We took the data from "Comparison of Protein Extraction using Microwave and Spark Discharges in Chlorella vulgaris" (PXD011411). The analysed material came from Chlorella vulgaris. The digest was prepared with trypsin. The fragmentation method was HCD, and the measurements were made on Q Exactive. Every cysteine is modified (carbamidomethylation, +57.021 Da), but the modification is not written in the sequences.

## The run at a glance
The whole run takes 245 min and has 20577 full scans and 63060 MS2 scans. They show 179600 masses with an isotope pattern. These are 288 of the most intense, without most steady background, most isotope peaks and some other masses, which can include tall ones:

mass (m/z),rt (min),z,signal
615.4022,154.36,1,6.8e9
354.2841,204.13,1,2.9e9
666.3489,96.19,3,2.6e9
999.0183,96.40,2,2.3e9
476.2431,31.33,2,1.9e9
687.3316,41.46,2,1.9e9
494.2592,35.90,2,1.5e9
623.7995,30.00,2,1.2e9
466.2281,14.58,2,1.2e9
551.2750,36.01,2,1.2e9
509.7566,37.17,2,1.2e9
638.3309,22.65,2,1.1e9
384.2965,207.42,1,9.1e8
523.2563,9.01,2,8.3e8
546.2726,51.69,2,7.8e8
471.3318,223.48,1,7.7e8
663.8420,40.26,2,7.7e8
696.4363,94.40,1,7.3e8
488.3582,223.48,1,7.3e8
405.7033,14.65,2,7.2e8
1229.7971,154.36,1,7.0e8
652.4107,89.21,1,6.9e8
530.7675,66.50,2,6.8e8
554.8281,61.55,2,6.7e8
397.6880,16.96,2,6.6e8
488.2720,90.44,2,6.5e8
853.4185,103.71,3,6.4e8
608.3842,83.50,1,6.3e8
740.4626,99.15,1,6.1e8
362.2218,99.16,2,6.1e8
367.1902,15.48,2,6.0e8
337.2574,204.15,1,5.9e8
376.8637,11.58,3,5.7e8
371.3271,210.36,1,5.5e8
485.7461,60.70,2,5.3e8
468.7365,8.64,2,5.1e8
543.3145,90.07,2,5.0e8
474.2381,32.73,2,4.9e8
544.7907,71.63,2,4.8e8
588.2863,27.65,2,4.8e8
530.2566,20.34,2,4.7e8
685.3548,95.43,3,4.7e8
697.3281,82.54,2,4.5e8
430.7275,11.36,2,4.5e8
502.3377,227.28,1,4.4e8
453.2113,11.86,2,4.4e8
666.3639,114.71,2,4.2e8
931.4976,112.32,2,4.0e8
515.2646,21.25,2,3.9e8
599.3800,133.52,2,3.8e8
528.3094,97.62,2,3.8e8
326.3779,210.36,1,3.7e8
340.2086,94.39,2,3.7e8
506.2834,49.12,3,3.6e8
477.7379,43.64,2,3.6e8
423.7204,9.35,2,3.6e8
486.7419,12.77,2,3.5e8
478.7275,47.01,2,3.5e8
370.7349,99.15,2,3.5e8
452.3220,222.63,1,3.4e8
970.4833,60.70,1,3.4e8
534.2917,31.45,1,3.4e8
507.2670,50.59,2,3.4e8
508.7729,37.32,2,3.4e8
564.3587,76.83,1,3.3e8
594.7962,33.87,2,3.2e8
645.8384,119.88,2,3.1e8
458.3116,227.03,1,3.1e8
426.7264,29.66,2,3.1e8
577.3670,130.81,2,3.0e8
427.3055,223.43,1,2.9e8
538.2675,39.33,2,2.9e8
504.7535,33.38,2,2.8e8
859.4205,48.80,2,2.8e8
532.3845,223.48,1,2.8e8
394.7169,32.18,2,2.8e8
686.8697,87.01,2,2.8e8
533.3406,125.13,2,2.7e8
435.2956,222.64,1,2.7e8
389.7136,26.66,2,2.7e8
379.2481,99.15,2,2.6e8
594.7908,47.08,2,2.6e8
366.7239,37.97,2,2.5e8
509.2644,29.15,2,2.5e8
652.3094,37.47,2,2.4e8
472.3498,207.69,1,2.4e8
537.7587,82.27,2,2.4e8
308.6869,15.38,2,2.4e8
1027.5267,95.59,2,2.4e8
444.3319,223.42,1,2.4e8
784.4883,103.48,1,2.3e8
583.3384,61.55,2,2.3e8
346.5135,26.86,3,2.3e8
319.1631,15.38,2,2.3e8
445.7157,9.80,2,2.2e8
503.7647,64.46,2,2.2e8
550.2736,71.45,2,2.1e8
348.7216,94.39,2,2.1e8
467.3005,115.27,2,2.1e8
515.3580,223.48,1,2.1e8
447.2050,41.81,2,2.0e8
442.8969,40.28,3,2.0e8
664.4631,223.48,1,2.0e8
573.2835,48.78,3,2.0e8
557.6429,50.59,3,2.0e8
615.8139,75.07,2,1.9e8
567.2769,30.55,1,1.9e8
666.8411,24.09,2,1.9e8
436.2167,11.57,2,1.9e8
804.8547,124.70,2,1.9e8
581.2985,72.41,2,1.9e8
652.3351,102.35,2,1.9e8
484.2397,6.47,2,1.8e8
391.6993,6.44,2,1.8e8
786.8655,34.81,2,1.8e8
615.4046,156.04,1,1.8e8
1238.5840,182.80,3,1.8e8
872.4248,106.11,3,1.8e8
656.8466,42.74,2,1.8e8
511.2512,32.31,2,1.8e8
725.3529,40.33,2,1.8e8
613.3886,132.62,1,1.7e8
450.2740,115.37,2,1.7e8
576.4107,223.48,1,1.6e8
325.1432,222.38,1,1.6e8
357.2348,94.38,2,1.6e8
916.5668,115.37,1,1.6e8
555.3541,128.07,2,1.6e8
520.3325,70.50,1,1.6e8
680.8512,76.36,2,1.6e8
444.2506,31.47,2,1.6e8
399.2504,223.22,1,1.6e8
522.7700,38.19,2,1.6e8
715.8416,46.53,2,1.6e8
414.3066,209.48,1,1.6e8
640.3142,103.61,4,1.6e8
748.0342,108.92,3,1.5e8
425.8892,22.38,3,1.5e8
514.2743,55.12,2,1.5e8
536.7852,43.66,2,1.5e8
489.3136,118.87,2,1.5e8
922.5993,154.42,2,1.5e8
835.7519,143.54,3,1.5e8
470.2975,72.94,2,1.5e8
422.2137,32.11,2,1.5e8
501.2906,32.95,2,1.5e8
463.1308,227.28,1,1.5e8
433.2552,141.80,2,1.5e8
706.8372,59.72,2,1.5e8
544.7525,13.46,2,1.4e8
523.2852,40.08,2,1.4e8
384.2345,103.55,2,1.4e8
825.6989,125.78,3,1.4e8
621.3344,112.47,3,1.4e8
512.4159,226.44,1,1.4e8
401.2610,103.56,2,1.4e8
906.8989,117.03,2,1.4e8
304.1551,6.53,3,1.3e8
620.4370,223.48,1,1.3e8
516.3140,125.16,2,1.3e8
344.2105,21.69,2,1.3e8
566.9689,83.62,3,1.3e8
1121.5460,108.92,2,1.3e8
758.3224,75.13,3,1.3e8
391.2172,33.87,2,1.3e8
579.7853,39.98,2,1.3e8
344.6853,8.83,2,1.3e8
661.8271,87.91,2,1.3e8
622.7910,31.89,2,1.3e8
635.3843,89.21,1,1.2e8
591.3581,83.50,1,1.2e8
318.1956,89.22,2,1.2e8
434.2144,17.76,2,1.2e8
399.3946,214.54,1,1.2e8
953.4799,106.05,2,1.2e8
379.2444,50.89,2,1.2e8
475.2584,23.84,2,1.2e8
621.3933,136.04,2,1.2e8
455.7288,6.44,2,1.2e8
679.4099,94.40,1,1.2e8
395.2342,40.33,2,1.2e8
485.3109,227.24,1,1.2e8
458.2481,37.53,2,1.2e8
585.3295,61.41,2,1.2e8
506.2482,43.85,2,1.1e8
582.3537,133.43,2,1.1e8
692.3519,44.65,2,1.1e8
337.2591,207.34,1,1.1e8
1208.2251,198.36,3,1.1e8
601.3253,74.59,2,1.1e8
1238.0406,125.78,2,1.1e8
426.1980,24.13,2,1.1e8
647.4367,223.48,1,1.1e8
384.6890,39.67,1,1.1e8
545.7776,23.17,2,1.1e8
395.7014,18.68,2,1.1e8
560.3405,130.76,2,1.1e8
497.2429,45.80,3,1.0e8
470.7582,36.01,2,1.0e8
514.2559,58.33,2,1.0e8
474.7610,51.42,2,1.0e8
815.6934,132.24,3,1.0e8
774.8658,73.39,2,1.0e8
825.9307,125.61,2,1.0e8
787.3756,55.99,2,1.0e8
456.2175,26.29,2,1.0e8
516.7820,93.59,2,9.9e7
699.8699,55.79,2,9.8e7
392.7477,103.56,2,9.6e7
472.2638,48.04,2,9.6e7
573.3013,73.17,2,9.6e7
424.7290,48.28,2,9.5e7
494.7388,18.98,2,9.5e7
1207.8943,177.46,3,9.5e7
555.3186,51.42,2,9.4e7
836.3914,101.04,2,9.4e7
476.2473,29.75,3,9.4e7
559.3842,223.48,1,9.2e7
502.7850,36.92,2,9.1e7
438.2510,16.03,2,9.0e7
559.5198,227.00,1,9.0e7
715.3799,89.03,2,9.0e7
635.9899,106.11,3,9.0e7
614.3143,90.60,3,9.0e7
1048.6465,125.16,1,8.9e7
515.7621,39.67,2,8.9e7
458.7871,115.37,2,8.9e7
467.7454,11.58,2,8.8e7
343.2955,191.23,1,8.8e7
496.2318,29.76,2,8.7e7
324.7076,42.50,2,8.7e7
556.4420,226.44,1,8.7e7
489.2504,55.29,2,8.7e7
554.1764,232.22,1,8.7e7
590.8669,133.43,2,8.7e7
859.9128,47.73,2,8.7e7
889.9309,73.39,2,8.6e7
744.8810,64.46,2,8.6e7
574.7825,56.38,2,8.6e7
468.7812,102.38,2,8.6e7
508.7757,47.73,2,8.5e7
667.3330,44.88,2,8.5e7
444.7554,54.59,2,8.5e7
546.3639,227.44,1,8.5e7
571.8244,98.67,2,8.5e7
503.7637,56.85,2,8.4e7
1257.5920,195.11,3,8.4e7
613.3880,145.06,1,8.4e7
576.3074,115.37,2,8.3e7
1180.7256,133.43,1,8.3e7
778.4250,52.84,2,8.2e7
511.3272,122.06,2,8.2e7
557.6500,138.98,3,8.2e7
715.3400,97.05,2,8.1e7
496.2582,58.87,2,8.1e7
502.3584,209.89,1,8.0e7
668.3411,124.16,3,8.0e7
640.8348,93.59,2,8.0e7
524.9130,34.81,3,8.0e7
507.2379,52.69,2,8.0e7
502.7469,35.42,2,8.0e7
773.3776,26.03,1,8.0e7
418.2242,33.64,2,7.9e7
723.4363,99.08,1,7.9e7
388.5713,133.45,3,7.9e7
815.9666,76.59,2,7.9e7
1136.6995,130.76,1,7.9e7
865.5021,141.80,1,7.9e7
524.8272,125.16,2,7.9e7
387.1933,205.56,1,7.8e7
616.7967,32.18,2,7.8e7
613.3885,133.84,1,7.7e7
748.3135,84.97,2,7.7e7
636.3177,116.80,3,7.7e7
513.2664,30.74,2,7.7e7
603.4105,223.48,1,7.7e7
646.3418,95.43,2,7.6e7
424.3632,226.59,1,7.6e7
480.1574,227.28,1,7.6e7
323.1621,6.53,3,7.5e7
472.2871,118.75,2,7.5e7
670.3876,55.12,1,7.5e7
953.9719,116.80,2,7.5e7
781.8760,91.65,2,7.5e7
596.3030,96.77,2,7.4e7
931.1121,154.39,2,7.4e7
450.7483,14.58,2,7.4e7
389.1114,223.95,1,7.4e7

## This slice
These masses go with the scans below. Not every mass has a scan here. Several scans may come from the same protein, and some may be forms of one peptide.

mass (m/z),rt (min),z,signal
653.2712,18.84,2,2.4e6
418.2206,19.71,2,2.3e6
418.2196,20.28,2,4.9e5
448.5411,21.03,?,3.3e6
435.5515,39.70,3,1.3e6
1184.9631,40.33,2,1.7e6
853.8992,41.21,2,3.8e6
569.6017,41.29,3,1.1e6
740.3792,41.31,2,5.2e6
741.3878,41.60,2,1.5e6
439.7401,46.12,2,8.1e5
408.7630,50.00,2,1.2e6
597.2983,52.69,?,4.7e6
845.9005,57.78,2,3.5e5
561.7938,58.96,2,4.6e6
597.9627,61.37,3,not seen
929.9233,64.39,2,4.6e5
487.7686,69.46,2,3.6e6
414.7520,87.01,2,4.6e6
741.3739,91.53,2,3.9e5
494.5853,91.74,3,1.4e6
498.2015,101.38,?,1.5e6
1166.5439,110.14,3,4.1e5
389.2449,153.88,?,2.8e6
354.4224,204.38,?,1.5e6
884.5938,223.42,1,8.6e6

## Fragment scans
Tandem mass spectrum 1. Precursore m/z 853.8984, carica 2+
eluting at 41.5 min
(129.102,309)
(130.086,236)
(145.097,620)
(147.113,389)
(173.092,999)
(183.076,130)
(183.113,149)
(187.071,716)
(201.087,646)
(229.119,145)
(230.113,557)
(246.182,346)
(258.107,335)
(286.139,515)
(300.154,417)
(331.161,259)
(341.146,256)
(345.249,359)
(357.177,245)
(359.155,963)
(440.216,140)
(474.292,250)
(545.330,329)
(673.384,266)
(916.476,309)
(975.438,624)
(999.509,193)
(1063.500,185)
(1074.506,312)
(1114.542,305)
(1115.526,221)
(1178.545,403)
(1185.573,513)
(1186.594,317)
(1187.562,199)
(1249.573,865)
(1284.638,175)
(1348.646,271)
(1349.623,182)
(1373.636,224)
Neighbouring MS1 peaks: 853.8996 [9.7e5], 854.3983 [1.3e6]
Ion assignments:
y1-H2O 129.102
y1-NH3 130.086
a2 145.097
y1 147.113
b2 173.092
int(AE-H2O) 183.076
int(GE) 187.071
int(AE) 201.087
int(EV) 229.119
b3 230.113
y2 246.182
int(EQ) 258.107
int(GEV) 286.139
int(EVA) 300.154
a4 331.161
b4-H2O 341.146
y3 345.249
int(AGEV) 357.177
b4 359.155
b5-H2O 440.216
y4 474.292
y5 545.330
y6 673.384
y8 916.476
y9-CH4SO 999.509
y9 1063.500
y10-CH4SO 1114.542
y10 1178.545
y11-CH4SO 1185.573
y11 1249.573
y12-CH4SO 1284.638
y12 1348.646
Top candidate: TAGEVADM[Oxidation]NEQAEVVK
Estimated confidence: high
Source protein: STI1 domain-containing protein (D9Q98_001156, A0A9D4TZP3)

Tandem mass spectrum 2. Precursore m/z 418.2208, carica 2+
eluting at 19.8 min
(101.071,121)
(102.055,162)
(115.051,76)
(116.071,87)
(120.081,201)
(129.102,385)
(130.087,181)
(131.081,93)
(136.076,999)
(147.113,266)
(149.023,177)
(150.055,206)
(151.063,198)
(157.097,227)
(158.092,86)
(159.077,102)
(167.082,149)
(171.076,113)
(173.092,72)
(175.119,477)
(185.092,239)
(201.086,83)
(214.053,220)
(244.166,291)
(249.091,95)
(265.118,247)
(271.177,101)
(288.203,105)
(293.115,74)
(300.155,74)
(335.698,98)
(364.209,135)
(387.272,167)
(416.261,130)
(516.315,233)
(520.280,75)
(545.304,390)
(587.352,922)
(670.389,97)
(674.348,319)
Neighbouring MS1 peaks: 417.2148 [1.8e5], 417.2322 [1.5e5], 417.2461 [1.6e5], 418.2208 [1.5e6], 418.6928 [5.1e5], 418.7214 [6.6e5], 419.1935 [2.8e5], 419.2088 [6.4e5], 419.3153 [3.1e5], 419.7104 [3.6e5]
Ion assignments:
imm(E) 102.055
y1-NH3 158.092
y1 175.119
b2-CH4SO 185.092
b2 249.091
y2-NH3 271.177
y2 288.203
int(AEV) 300.155
y3 387.272
y4 516.315
y5 587.352
y6-CH4SO 670.389
Top candidate: TM[Oxidation]AEVLR
Estimated confidence: high
Source protein: GBF-interacting protein 1 N-terminal domain-containing protein (D9Q98_005548, A0A9D4YW17)

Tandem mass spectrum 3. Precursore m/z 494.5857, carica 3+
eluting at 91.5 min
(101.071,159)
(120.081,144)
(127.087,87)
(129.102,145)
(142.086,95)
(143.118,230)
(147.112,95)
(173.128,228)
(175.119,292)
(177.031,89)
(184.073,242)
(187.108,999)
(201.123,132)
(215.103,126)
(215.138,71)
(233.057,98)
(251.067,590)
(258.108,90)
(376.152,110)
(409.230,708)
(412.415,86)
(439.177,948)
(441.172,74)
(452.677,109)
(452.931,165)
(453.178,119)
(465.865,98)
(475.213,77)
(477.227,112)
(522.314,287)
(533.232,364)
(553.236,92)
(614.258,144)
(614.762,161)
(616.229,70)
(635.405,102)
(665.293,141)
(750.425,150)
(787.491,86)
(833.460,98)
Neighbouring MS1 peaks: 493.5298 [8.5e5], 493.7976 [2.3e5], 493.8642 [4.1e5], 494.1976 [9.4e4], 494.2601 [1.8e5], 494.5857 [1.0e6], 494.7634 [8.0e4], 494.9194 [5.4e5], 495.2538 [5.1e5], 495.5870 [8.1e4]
Ion assignments:
imm(Q) 101.071
y1 175.119
a2 187.108
b2 215.103
int(IM[Oxidation]D) 376.152
y3 409.230
y4 522.314
y5 635.405
y6 750.425
y7-CH4SO 833.460
Top candidate: DVQEIM[Oxidation]DILPHR
Estimated confidence: high
Source protein: 3-hydroxyacyl-[acyl-carrier-protein] dehydratase (D9Q98_000823, A0A9D4U010)

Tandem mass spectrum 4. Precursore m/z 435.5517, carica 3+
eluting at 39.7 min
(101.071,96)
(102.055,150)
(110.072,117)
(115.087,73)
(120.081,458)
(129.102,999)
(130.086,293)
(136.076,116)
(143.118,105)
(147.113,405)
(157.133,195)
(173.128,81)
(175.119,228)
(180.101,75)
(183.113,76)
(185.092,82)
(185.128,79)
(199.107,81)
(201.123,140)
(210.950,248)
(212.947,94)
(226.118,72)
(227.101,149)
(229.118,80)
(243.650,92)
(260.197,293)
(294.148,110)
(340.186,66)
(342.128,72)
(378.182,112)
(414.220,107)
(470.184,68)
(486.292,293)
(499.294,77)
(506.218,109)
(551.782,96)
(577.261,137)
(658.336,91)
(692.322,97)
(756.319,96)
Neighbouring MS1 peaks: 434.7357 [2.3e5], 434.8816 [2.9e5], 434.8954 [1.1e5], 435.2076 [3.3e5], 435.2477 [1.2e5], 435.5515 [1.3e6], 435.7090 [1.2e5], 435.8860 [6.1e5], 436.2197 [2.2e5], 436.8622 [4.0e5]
Ion assignments:
imm(E) 102.055
y1-H2O 129.102
y1-NH3 130.086
y1 147.113
y4^2+ 243.650
y2 260.197
int(PEL) 340.186
b3-CH4SO 342.128
prec-CH4SO^3+ 414.220
y4 486.292
y6 658.336
Top candidate: M[Oxidation]EELKGDPELK
Estimated confidence: medium
Also possible: M[Oxidation]ADLKEDPELK [very low]
The evidence is split between these peptides.
Source protein: STI1 domain-containing protein (D9Q98_001156, A0A9D4TZP3), if the peptide is right

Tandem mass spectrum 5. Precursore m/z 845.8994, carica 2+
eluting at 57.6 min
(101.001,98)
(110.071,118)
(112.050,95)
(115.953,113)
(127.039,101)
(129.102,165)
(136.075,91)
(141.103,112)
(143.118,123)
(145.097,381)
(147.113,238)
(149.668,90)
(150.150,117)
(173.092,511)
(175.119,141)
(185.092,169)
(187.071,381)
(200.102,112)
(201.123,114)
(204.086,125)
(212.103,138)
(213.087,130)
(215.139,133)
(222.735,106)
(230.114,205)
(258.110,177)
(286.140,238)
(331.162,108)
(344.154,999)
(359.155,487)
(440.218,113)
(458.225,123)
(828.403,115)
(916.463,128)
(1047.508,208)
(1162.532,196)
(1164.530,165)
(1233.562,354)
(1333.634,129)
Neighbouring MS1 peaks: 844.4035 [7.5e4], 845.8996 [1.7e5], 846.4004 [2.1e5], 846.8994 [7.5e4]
Against scan 1, the neutral mass is about 16.00 Da lighter. Recurring here: that scan's b2, b3, b4, y1 and y8. Shifted by that mass: that scan's y9 to 1047.508, y10 to 1162.532, y11 to 1233.562.
Ion assignments:
y1-H2O 129.102
a2 145.097
y1 147.113
b2 173.092
int(GE) 187.071
int(QA) 200.102
b3-H2O 212.103
b3 230.114
int(EQ) 258.110
int(GEV) 286.140
a4 331.162
b4 359.155
b5-H2O 440.218
b5 458.225
y8 916.463
y9 1047.508
y10 1162.532
y11 1233.562
Top candidate: TAGEVADMNEQAEVVK
Estimated confidence: high
Source protein: STI1 domain-containing protein (D9Q98_001156, A0A9D4TZP3)

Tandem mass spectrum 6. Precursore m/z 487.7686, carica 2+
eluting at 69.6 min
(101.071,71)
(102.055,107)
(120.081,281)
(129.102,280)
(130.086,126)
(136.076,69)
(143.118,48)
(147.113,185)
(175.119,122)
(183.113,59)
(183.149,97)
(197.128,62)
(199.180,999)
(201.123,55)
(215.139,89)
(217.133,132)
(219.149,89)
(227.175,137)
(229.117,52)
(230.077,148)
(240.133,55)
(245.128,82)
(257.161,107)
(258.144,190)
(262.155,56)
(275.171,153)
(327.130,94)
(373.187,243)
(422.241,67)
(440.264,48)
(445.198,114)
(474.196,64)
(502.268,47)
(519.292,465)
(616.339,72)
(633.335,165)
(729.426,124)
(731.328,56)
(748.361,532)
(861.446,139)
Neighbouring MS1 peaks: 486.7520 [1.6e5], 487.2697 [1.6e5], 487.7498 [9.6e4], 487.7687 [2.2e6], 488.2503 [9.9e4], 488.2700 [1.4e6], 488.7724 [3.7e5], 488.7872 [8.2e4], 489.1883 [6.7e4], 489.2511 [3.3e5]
Ion assignments:
imm(Q) 101.071
imm(F) 120.081
y1-H2O 129.102
y1-NH3 130.086
y1 147.113
a2 199.180
int(ID-CO) 201.123
int(PF-CO) 217.133
b2 227.175
int(ID) 229.117
int(DN) 230.077
int(PF) 245.128
y2-H2O 257.161
y2-NH3 258.144
y2 275.171
int(DNP) 327.130
int(PFQ) 373.187
y3 422.241
int(DNPF) 474.196
y4-NH3 502.268
y4 519.292
y5 633.335
y6-NH3 731.328
y6 748.361
y7 861.446
Top candidate: LIDNPFQK
Estimated confidence: high
Source protein: GBF-interacting protein 1 N-terminal domain-containing protein (D9Q98_005548, A0A9D4YW17)

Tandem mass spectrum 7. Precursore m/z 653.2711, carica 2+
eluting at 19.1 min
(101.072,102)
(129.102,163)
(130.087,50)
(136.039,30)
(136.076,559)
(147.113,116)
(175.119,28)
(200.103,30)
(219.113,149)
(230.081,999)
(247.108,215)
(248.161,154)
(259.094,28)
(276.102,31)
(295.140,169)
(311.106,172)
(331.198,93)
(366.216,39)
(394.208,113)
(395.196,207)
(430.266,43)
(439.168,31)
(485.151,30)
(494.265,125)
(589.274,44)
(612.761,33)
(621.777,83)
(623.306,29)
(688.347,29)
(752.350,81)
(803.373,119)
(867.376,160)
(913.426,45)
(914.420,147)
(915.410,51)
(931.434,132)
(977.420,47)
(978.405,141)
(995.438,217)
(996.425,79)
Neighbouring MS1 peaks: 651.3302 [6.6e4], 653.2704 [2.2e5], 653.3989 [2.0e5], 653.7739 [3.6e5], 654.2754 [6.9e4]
Ion assignments:
imm(Q) 101.072
y1-H2O 129.102
y1-NH3 130.087
imm(Y) 136.076
y1 147.113
b2-CH4SO 247.108
y2 248.161
int(EE) 259.094
int(M[Oxidation]Q) 276.102
b2 311.106
y3-CH4SO 331.198
y3 395.196
y4-CH4SO 430.266
b3 439.168
y4 494.265
y5 623.306
y6 752.350
y7 867.376
y8-CH4SO 931.434
y8-H2O 977.420
y8-NH3 978.405
y8 995.438
Top candidate: YM[Oxidation]QDEEVM[Oxidation]TK
Estimated confidence: high
Source protein: STI1 domain-containing protein (D9Q98_001156, A0A9D4TZP3)

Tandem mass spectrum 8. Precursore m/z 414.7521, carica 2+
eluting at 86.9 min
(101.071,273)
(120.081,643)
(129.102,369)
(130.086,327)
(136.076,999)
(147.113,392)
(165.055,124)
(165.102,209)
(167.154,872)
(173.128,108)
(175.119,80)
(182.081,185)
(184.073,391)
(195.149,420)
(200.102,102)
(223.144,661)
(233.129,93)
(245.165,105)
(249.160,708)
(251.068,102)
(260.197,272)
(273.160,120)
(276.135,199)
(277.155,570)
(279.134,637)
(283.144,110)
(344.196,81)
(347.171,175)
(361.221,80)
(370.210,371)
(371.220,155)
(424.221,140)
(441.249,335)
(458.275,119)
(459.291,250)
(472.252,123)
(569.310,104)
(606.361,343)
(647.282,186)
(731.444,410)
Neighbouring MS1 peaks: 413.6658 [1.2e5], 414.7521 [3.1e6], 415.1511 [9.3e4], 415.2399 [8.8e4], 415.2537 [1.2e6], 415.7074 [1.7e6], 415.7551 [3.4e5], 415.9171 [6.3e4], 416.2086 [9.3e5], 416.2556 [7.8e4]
Ion assignments:
a1 101.071
y1-H2O 129.102
y1-NH3 130.086
y1 147.113
y2 260.197
b3 370.210
b4-NH3 424.221
b4 441.249
y4 459.291
b5 569.310
Top candidate: QLQAQLK
Estimated confidence: fairly high
Source protein: STI1 domain-containing protein (D9Q98_001156, A0A9D4TZP3)

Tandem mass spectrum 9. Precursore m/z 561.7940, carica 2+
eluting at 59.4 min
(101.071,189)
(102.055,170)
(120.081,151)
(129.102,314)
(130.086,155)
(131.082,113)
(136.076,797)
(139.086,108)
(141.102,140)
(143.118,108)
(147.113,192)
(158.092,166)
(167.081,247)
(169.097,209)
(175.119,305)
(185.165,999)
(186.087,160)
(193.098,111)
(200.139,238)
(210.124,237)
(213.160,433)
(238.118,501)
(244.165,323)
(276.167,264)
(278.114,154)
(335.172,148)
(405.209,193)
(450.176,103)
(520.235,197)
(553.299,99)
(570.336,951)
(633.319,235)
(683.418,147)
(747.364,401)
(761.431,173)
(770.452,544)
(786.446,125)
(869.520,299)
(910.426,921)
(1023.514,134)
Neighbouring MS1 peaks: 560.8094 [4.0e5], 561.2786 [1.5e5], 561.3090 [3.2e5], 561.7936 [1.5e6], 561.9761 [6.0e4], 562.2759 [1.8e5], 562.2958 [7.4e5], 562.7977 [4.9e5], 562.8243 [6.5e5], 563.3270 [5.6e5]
Ion assignments:
imm(E) 102.055
imm(Y) 136.076
y1-NH3 158.092
y1 175.119
a2 185.165
b2 213.160
y2 276.167
int(YN) 278.114
y3 405.209
y4 520.235
y5 633.319
y6 747.364
y7 910.426
y8 1023.514
Top candidate: VLYNLDETR
Estimated confidence: high
Source protein: Uncharacterized protein (D9Q98_005694, A0A9D4YW76)

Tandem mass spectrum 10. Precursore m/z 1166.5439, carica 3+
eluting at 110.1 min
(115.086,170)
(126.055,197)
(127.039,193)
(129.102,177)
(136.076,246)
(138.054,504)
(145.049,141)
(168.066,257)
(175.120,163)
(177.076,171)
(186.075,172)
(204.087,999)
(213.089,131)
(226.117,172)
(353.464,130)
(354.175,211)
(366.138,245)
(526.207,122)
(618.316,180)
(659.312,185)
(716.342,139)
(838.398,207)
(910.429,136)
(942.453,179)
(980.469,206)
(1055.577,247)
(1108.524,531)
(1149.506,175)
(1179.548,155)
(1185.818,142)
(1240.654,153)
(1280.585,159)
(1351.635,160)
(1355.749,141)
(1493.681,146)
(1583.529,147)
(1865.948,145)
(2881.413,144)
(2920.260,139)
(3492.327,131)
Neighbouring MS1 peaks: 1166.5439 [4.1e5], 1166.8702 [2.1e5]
Ion assignments:
y1-H2O 129.102
imm(Y) 136.076
int(PQQ) 354.175
y6 618.316
b6 659.312
y8 838.398
y10 980.469
y12 1108.524
b11 1149.506
y13 1179.548
y15 1351.635
Top candidate: YPQQAAYGQAAGYGLAYDDAAATAGAAAGYAQQGSK selected as M+1
Estimated confidence: low
Source protein: GBF-interacting protein 1 N-terminal domain-containing protein (D9Q98_005548, A0A9D4YW17), if the peptide is right

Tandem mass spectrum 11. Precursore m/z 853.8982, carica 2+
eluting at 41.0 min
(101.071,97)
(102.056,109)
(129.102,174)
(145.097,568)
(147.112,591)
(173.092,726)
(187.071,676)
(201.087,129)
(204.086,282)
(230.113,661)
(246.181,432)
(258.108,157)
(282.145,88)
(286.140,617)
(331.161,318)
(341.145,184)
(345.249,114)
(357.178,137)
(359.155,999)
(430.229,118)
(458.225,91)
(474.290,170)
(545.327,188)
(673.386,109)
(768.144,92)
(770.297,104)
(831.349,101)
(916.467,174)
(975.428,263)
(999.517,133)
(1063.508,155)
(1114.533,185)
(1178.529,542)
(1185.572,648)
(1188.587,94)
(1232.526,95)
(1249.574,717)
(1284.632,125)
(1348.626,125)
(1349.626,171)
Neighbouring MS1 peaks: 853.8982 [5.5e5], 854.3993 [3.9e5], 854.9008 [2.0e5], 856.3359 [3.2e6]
Same precursor as scan 1. Shared peaks include scan 1's y4, y5, y6, y8, y9, y10, y11 and y12.
Ion assignments:
imm(Q) 101.071
imm(E) 102.056
y1-H2O 129.102
a2 145.097
y1 147.112
b2 173.092
int(GE) 187.071
int(AE) 201.087
b3 230.113
y2 246.181
int(EQ) 258.108
int(GEV) 286.140
a4 331.161
b4-H2O 341.145
y3 345.249
int(AGEV) 357.178
b4 359.155
a5 430.229
b5 458.225
y4 474.290
y5 545.327
y6 673.386
y8 916.467
y9 1063.508
y10-CH4SO 1114.533
y10 1178.529
y11-CH4SO 1185.572
y11 1249.574
y12-CH4SO 1284.632
y12 1348.626
y12 13C 1349.626
Top candidate: TAGEVADM[Oxidation]NEQAEVVK
Estimated confidence: high
Source protein: STI1 domain-containing protein (D9Q98_001156, A0A9D4TZP3)

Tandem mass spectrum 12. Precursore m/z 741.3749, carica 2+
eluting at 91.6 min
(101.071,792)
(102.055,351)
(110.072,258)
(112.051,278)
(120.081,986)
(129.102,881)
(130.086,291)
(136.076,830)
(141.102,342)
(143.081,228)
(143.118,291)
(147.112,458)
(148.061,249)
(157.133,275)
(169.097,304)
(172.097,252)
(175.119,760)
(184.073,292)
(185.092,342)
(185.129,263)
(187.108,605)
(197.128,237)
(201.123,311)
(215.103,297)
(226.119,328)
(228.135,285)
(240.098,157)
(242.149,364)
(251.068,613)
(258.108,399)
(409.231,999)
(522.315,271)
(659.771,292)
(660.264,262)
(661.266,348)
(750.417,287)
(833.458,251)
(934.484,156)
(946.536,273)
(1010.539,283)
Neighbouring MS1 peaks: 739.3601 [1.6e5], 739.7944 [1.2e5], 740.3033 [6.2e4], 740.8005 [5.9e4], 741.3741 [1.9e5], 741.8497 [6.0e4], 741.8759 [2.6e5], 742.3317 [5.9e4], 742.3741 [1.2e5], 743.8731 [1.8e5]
Same neutral mass as scan 3, in a different charge state and at about the same time. The peaks in common include scan 3's b2, y1, y3 and y4.
Ion assignments:
imm(Q) 101.071
imm(E) 102.055
imm(H) 110.072
y1 175.119
a2 187.108
b2 215.103
y3 409.231
y4 522.315
y7-CH4SO 833.458
y8 1010.539
Top candidate: DVQEIM[Oxidation]DILPHR
Estimated confidence: high
Source protein: 3-hydroxyacyl-[acyl-carrier-protein] dehydratase (D9Q98_000823, A0A9D4U010)

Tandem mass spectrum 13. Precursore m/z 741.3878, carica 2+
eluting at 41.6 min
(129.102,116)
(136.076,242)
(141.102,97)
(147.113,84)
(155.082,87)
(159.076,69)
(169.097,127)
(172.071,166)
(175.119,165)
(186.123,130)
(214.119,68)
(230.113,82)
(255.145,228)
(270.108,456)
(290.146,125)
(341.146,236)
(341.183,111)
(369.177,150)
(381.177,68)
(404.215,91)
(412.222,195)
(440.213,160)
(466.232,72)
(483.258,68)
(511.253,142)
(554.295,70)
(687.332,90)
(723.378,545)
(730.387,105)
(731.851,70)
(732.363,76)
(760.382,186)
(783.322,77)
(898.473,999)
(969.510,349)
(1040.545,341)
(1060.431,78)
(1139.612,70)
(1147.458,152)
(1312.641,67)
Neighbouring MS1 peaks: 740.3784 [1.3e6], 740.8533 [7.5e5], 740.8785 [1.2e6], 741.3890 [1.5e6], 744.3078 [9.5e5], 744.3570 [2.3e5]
Ion assignments:
a2 141.102
int(PG) 155.082
int(AS) 159.076
b2 169.097
y1 175.119
int(AAS) 230.113
int(PGD) 270.108
b4 341.146
int(PGDV) 369.177
a5 412.222
b5 440.213
a6 483.258
b6 511.253
y8 730.387
b9-H2O 732.363
y10 898.473
y11 969.510
y12 1040.545
y13 1139.612
Top candidate: APGDVAAPAPAASTAGR selected as M+2
Estimated confidence: fairly high
Source protein: GBF-interacting protein 1 N-terminal domain-containing protein (D9Q98_005548, A0A9D4YW17)

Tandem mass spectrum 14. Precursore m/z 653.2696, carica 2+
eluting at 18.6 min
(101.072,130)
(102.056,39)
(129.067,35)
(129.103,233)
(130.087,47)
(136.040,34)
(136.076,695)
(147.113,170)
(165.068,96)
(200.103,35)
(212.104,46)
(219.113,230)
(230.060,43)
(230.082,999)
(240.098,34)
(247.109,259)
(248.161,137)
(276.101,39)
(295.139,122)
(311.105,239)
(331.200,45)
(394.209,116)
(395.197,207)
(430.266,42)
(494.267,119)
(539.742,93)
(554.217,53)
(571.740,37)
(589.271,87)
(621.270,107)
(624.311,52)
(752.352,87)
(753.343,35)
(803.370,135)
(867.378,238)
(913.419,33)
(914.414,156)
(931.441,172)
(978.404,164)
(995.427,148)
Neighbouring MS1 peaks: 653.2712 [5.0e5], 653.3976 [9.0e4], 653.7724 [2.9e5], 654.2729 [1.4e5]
The same precursor as scan 7. Recurring here: scan 7's b2, y1, y2, y3, y4, y6 and y7.
Ion assignments:
imm(Q) 101.072
imm(E) 102.056
y1-H2O 129.103
y1-NH3 130.087
imm(Y) 136.076
y1 147.113
b2-CH4SO 247.109
y2 248.161
b2 311.105
y3-CH4SO 331.200
y3 395.197
y4-CH4SO 430.266
y4 494.267
y9-CH4SO^2+ 539.742
y9^2+ 571.740
prec-CH4SO^2+ 621.270
y6 752.352
y7 867.378
y8-CH4SO 931.441
y8-NH3 978.404
Top candidate: YM[Oxidation]QDEEVM[Oxidation]TK
Estimated confidence: high
Source protein: STI1 domain-containing protein (D9Q98_001156, A0A9D4TZP3)

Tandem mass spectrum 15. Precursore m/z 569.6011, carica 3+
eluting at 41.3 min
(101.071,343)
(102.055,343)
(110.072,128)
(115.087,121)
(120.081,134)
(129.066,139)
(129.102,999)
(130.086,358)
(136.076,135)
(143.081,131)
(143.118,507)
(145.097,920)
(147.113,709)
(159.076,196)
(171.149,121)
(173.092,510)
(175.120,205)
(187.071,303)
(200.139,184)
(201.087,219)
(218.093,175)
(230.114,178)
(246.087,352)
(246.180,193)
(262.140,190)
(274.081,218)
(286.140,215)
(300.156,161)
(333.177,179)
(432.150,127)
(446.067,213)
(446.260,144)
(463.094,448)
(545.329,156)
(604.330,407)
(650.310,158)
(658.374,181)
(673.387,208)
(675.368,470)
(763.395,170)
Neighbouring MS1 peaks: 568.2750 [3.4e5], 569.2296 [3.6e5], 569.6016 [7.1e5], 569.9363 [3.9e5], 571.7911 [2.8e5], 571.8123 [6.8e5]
The same neutral mass as scan 11, in a different charge state and at about the same time. Recurring here: that scan's b2, b3, y1, y2, y5 and y6.
Ion assignments:
imm(Q) 101.071
imm(E) 102.055
y1-H2O 129.102
y1-NH3 130.086
a2 145.097
y1 147.113
b2 173.092
b3 230.114
y2 246.180
int(GEV) 286.140
int(EVA) 300.156
y5 545.329
y6 673.387
Top candidate: TAGEVADM[Oxidation]NEQAEVVK
Estimated confidence: fairly high
Source protein: STI1 domain-containing protein (D9Q98_001156, A0A9D4TZP3)

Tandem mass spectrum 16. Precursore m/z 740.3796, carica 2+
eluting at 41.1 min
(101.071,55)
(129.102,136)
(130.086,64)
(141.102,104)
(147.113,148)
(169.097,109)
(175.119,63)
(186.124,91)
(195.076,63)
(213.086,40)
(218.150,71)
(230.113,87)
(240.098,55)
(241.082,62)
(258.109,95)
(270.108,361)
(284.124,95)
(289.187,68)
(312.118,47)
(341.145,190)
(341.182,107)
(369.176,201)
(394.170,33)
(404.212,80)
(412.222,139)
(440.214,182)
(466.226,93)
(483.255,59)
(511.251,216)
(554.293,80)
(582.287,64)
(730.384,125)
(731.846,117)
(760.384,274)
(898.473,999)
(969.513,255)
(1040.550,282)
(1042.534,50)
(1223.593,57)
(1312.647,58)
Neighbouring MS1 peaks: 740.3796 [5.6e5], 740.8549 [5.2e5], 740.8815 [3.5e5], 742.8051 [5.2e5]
Ion assignments:
a2 141.102
b2 169.097
y1 175.119
int(AAS) 230.113
int(PGD) 270.108
b4 341.145
int(PGDV) 369.176
a5 412.222
b5 440.214
a6 483.255
b6 511.251
a7 554.293
b7 582.287
y8 730.384
y10 898.473
y11 969.513
y12 1040.550
Top candidate: APGDVAAPAPAASTAGR
Estimated confidence: fairly high
Source protein: GBF-interacting protein 1 N-terminal domain-containing protein (D9Q98_005548, A0A9D4YW17)

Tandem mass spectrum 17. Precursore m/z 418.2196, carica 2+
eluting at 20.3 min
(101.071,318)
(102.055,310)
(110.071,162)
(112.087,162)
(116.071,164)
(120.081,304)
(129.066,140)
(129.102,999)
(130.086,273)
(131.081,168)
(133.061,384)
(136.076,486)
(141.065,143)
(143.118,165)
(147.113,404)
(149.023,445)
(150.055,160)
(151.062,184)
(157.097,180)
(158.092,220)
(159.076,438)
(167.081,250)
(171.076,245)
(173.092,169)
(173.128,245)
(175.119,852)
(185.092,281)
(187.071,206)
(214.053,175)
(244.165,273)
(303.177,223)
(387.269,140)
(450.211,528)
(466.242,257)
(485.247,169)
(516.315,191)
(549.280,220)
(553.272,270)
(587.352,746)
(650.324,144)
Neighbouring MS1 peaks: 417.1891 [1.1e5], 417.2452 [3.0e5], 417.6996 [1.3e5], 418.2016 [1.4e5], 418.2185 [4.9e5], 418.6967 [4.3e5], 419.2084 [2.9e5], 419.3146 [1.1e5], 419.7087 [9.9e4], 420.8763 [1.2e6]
Same precursor as scan 2. The peaks in common include that scan's y1, y3, y4 and y5.
Ion assignments:
imm(E) 102.055
imm(R-NH3) 112.087
y1-NH3 158.092
y1 175.119
b2-CH4SO 185.092
y3 387.269
y4 516.315
y5 587.352
Top candidate: TM[Oxidation]AEVLR
Estimated confidence: high
Source protein: GBF-interacting protein 1 N-terminal domain-containing protein (D9Q98_005548, A0A9D4YW17)

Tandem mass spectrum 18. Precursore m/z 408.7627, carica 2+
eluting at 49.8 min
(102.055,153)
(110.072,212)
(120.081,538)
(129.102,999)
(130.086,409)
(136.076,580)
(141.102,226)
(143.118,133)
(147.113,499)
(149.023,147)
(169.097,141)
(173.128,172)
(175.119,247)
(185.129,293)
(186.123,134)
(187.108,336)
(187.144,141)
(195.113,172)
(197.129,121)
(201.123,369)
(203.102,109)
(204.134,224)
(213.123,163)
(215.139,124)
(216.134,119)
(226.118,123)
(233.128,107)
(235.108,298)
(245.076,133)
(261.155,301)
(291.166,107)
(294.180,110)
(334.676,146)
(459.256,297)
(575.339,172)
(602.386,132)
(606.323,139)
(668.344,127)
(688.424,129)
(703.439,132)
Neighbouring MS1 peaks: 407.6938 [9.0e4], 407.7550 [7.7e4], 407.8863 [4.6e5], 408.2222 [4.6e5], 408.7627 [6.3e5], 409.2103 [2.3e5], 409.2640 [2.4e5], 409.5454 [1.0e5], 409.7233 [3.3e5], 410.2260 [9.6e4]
Ion assignments:
y1-H2O 129.102
y1-NH3 130.086
y1 147.113
y5 575.339
y6 688.424
Top candidate: KIIDSIK
Estimated confidence: medium
Also possible: LTTGLALK [very low]
The evidence is split between these peptides.
Source protein: GBF-interacting protein 1 N-terminal domain-containing protein (D9Q98_005548, A0A9D4YW17), if the peptide is right

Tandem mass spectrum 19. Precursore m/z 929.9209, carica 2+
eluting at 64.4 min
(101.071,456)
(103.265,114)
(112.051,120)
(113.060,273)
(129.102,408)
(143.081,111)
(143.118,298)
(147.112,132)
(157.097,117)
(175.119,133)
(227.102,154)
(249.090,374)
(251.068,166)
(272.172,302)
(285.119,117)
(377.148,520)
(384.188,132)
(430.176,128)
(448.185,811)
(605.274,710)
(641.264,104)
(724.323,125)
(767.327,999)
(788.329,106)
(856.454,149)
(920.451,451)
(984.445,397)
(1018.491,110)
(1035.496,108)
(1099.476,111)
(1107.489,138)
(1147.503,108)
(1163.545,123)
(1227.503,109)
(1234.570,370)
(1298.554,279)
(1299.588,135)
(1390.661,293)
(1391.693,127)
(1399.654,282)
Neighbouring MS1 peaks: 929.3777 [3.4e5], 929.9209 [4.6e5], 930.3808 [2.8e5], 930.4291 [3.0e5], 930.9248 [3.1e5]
Ion assignments:
imm(Q) 101.071
y1-H2O 129.102
y1 147.112
b2 249.090
b3 377.148
b4-CH4SO 384.188
b4-H2O 430.176
b4 448.185
y5 641.264
y6 788.329
y8 984.445
y9 1099.476
Top candidate: M[Oxidation]TQAIAQDPVFM[Dioxidation]EMAK
Estimated confidence: low
Also possible: M[Oxidation]TQAIAQDPVFMEM[Dioxidation]AK [low]
The doubt is over which residue is modified.
Source protein: STI1 domain-containing protein (D9Q98_001156, A0A9D4TZP3)

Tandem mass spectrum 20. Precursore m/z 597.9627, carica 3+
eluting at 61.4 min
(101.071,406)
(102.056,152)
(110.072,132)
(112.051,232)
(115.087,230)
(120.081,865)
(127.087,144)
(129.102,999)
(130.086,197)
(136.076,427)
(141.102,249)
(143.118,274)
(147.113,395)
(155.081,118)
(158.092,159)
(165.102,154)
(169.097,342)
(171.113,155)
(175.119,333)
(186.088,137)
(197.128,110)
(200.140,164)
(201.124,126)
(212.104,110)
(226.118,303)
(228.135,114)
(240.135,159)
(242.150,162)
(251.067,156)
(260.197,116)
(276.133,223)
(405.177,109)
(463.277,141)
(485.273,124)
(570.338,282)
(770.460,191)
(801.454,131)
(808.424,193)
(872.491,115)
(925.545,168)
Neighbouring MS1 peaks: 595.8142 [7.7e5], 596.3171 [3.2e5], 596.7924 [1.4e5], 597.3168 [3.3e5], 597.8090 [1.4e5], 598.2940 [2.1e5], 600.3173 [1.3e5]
Ion assignments:
imm(Q) 101.071
imm(E) 102.056
imm(F) 120.081
y1-H2O 129.102
y1-NH3 130.086
y1 147.113
y2 260.197
b2 276.133
b3 405.177
y8^2+ 463.277
y8 925.545
Top candidate: FQEAM[Oxidation]QDPQLQAQLK selected as M+1
Estimated confidence: medium
Source protein: STI1 domain-containing protein (D9Q98_001156, A0A9D4TZP3), if the peptide is right

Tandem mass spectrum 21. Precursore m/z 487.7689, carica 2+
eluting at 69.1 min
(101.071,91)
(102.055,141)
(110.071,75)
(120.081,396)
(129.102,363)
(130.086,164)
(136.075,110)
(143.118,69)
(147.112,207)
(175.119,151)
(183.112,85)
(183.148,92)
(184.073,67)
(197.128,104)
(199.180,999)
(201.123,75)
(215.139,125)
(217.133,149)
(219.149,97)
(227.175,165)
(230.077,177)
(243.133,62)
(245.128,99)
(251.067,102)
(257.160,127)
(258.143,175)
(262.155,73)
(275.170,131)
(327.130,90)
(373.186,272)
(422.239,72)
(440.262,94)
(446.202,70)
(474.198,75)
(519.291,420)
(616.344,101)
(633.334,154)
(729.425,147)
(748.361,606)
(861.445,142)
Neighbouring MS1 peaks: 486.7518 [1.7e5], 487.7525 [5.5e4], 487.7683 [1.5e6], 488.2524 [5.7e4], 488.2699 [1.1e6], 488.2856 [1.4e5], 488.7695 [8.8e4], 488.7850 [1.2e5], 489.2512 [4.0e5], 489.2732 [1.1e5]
The same precursor as scan 6. Shared peaks include that scan's b2, y1, y2, y3, y4, y5, y6 and y7.
Ion assignments:
imm(Q) 101.071
imm(F) 120.081
y1-H2O 129.102
y1-NH3 130.086
y1 147.112
a2 199.180
int(PF-CO) 217.133
b2 227.175
int(DN) 230.077
int(PF) 245.128
y2-H2O 257.160
y2-NH3 258.143
y2 275.170
int(DNP) 327.130
int(PFQ) 373.186
y3 422.239
int(DNPF) 474.198
y4 519.291
y5 633.334
y6 748.361
y7 861.445
Top candidate: LIDNPFQK
Estimated confidence: high
Source protein: GBF-interacting protein 1 N-terminal domain-containing protein (D9Q98_005548, A0A9D4YW17)

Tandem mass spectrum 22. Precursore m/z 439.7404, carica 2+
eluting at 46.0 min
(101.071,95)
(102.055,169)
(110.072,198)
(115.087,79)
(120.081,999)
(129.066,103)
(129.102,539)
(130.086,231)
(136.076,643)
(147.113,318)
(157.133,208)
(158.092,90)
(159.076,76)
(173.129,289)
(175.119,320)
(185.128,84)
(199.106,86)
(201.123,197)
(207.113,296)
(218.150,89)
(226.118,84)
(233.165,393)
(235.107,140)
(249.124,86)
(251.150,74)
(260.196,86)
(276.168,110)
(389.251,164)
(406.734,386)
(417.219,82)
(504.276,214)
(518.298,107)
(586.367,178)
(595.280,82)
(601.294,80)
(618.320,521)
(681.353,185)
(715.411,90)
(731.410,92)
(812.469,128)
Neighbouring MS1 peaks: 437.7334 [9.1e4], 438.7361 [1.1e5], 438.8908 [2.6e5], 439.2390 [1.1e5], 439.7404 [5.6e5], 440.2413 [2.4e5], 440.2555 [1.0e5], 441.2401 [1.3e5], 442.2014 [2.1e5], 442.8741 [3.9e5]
Ion assignments:
imm(F) 120.081
y1-NH3 158.092
y1 175.119
a2 233.165
y3 389.251
y4 504.276
y5-NH3 601.294
y5 618.320
y6 731.410
Top candidate: FINDTIR
Estimated confidence: fairly high
Source protein: Cwf15/Cwc15 cell cycle control protein (D9Q98_007982, A0A9D4YTX0)

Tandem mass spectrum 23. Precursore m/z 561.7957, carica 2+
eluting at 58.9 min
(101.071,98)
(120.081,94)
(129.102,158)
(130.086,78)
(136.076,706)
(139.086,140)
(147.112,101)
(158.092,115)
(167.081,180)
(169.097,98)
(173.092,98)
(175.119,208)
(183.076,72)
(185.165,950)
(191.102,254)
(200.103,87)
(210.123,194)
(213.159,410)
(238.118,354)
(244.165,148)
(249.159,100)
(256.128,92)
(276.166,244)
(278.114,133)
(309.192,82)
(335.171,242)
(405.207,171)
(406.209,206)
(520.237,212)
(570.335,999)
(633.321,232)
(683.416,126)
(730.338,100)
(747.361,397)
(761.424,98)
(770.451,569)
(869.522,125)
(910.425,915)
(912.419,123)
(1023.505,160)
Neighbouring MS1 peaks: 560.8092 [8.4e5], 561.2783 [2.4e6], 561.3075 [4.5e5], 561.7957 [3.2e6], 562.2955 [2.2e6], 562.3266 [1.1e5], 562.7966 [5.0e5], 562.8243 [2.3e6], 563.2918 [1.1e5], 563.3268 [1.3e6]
Same precursor as scan 9. The peaks in common include that scan's y1, y2, y3, y4, y5, y6, y7 and y8.
Ion assignments:
imm(Y) 136.076
y1-NH3 158.092
y1 175.119
a2 185.165
b2 213.159
y2 276.166
int(YN) 278.114
y3 405.207
y4 520.237
y5 633.321
y6-NH3 730.338
y6 747.361
y7 910.425
y8 1023.505
Top candidate: VLYNLDETR
Estimated confidence: high
Source protein: Uncharacterized protein (D9Q98_005694, A0A9D4YW76)

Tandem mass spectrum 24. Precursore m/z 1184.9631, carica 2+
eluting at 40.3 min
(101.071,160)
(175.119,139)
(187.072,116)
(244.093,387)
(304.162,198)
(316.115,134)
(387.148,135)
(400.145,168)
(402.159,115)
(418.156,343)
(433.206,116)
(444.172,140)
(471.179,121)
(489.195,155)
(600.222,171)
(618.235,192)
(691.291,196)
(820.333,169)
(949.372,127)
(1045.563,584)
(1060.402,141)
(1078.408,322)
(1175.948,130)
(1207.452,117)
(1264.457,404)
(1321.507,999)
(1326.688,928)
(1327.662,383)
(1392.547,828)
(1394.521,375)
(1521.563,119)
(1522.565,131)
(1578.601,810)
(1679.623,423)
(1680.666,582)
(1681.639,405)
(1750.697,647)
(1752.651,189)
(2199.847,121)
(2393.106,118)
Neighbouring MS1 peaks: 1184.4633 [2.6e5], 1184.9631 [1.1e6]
Ion assignments:
imm(Q) 101.071
y1 175.119
int(DA) 187.072
int(QD) 244.093
y2 304.162
int(DAE) 316.115
int(DAEA) 387.148
b4-H2O 400.145
int(SQDA) 402.159
b4 418.156
y3 433.206
int(QDAE) 444.172
b5-H2O 471.179
b5 489.195
b6-H2O 600.222
b6 618.235
y5 691.291
y6 820.333
y7 949.372
y8-H2O 1060.402
y8 1078.408
prec-NH3^2+ 1175.948
y9 1207.452
y10 1264.457
y11 1321.507
y12 1392.547
y13 1521.563
y13 13C 1522.565
y14 1578.601
y15 1679.623
y16 1750.697
Top candidate: SSQDAEATGEAGGEEEEEEEER selected as M+1
Estimated confidence: high
Source protein: STI1 domain-containing protein (D9Q98_001156, A0A9D4TZP3)

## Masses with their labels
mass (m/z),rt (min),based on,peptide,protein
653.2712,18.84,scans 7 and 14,YM[Oxidation]QDEEVM[Oxidation]TK,STI1 domain-containing protein (A0A9D4TZP3)
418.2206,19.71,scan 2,TM[Oxidation]AEVLR,GBF-interacting protein 1 N-terminal domain-containing protein (A0A9D4YW17)
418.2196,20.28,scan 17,TM[Oxidation]AEVLR,GBF-interacting protein 1 N-terminal domain-containing protein (A0A9D4YW17)
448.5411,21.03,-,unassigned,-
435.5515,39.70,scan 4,M[Oxidation]EELKGDPELK (uncertain),"STI1 domain-containing protein (A0A9D4TZP3), if the peptide is right"
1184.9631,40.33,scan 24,SSQDAEATGEAGGEEEEEEEER selected as M+1,STI1 domain-containing protein (A0A9D4TZP3)
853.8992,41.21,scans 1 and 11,TAGEVADM[Oxidation]NEQAEVVK,STI1 domain-containing protein (A0A9D4TZP3)
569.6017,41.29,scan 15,TAGEVADM[Oxidation]NEQAEVVK,STI1 domain-containing protein (A0A9D4TZP3)
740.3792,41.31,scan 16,APGDVAAPAPAASTAGR,GBF-interacting protein 1 N-terminal domain-containing protein (A0A9D4YW17)
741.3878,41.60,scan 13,APGDVAAPAPAASTAGR selected as M+2,GBF-interacting protein 1 N-terminal domain-containing protein (A0A9D4YW17)
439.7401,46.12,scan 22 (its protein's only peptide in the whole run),FINDTIR,Cwf15/Cwc15 cell cycle control protein (A0A9D4YTX0) (rests on one peptide)
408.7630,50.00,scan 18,KIIDSIK (uncertain),"GBF-interacting protein 1 N-terminal domain-containing protein (A0A9D4YW17), if the peptide is right"
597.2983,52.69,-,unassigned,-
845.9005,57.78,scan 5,TAGEVADMNEQAEVVK,STI1 domain-containing protein (A0A9D4TZP3)
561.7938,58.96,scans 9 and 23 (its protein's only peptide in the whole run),VLYNLDETR,Uncharacterized protein (A0A9D4YW76) (rests on one peptide)
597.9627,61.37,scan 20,FQEAM[Oxidation]QDPQLQAQLK selected as M+1 (uncertain),"STI1 domain-containing protein (A0A9D4TZP3), if the peptide is right"
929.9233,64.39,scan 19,M[Oxidation]TQAIAQDPVFM[Dioxidation]EMAK (site uncertain),STI1 domain-containing protein (A0A9D4TZP3)
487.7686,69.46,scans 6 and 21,LIDNPFQK,GBF-interacting protein 1 N-terminal domain-containing protein (A0A9D4YW17)
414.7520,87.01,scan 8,QLQAQLK,STI1 domain-containing protein (A0A9D4TZP3)
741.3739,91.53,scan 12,DVQEIM[Oxidation]DILPHR,3-hydroxyacyl-[acyl-carrier-protein] dehydratase (A0A9D4U010)
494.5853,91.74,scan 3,DVQEIM[Oxidation]DILPHR,3-hydroxyacyl-[acyl-carrier-protein] dehydratase (A0A9D4U010)
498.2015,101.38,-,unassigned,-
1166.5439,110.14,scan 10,YPQQAAYGQAAGYGLAYDDAAATAGAAAGYAQQGSK selected as M+1 (uncertain),"GBF-interacting protein 1 N-terminal domain-containing protein (A0A9D4YW17), if the peptide is right"
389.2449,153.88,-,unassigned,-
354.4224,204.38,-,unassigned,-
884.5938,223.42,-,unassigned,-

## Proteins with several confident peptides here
- Scans 1, 5, 7, 8, 11, 14, 15, 19 and 24: 5 peptides of STI1 domain-containing protein (D9Q98_001156, A0A9D4TZP3). These scans cover residues 28-43, 180-189, 202-230 and 330-345 of its 348 residues. Scans 4 and 20 may belong here too.
- Scans 2, 6, 13, 16, 17 and 21: 3 peptides of GBF-interacting protein 1 N-terminal domain-containing protein (D9Q98_005548, A0A9D4YW17). These scans cover residues 58-65 and 189-212 of its 755 residues. Scans 10 and 18 may belong here too.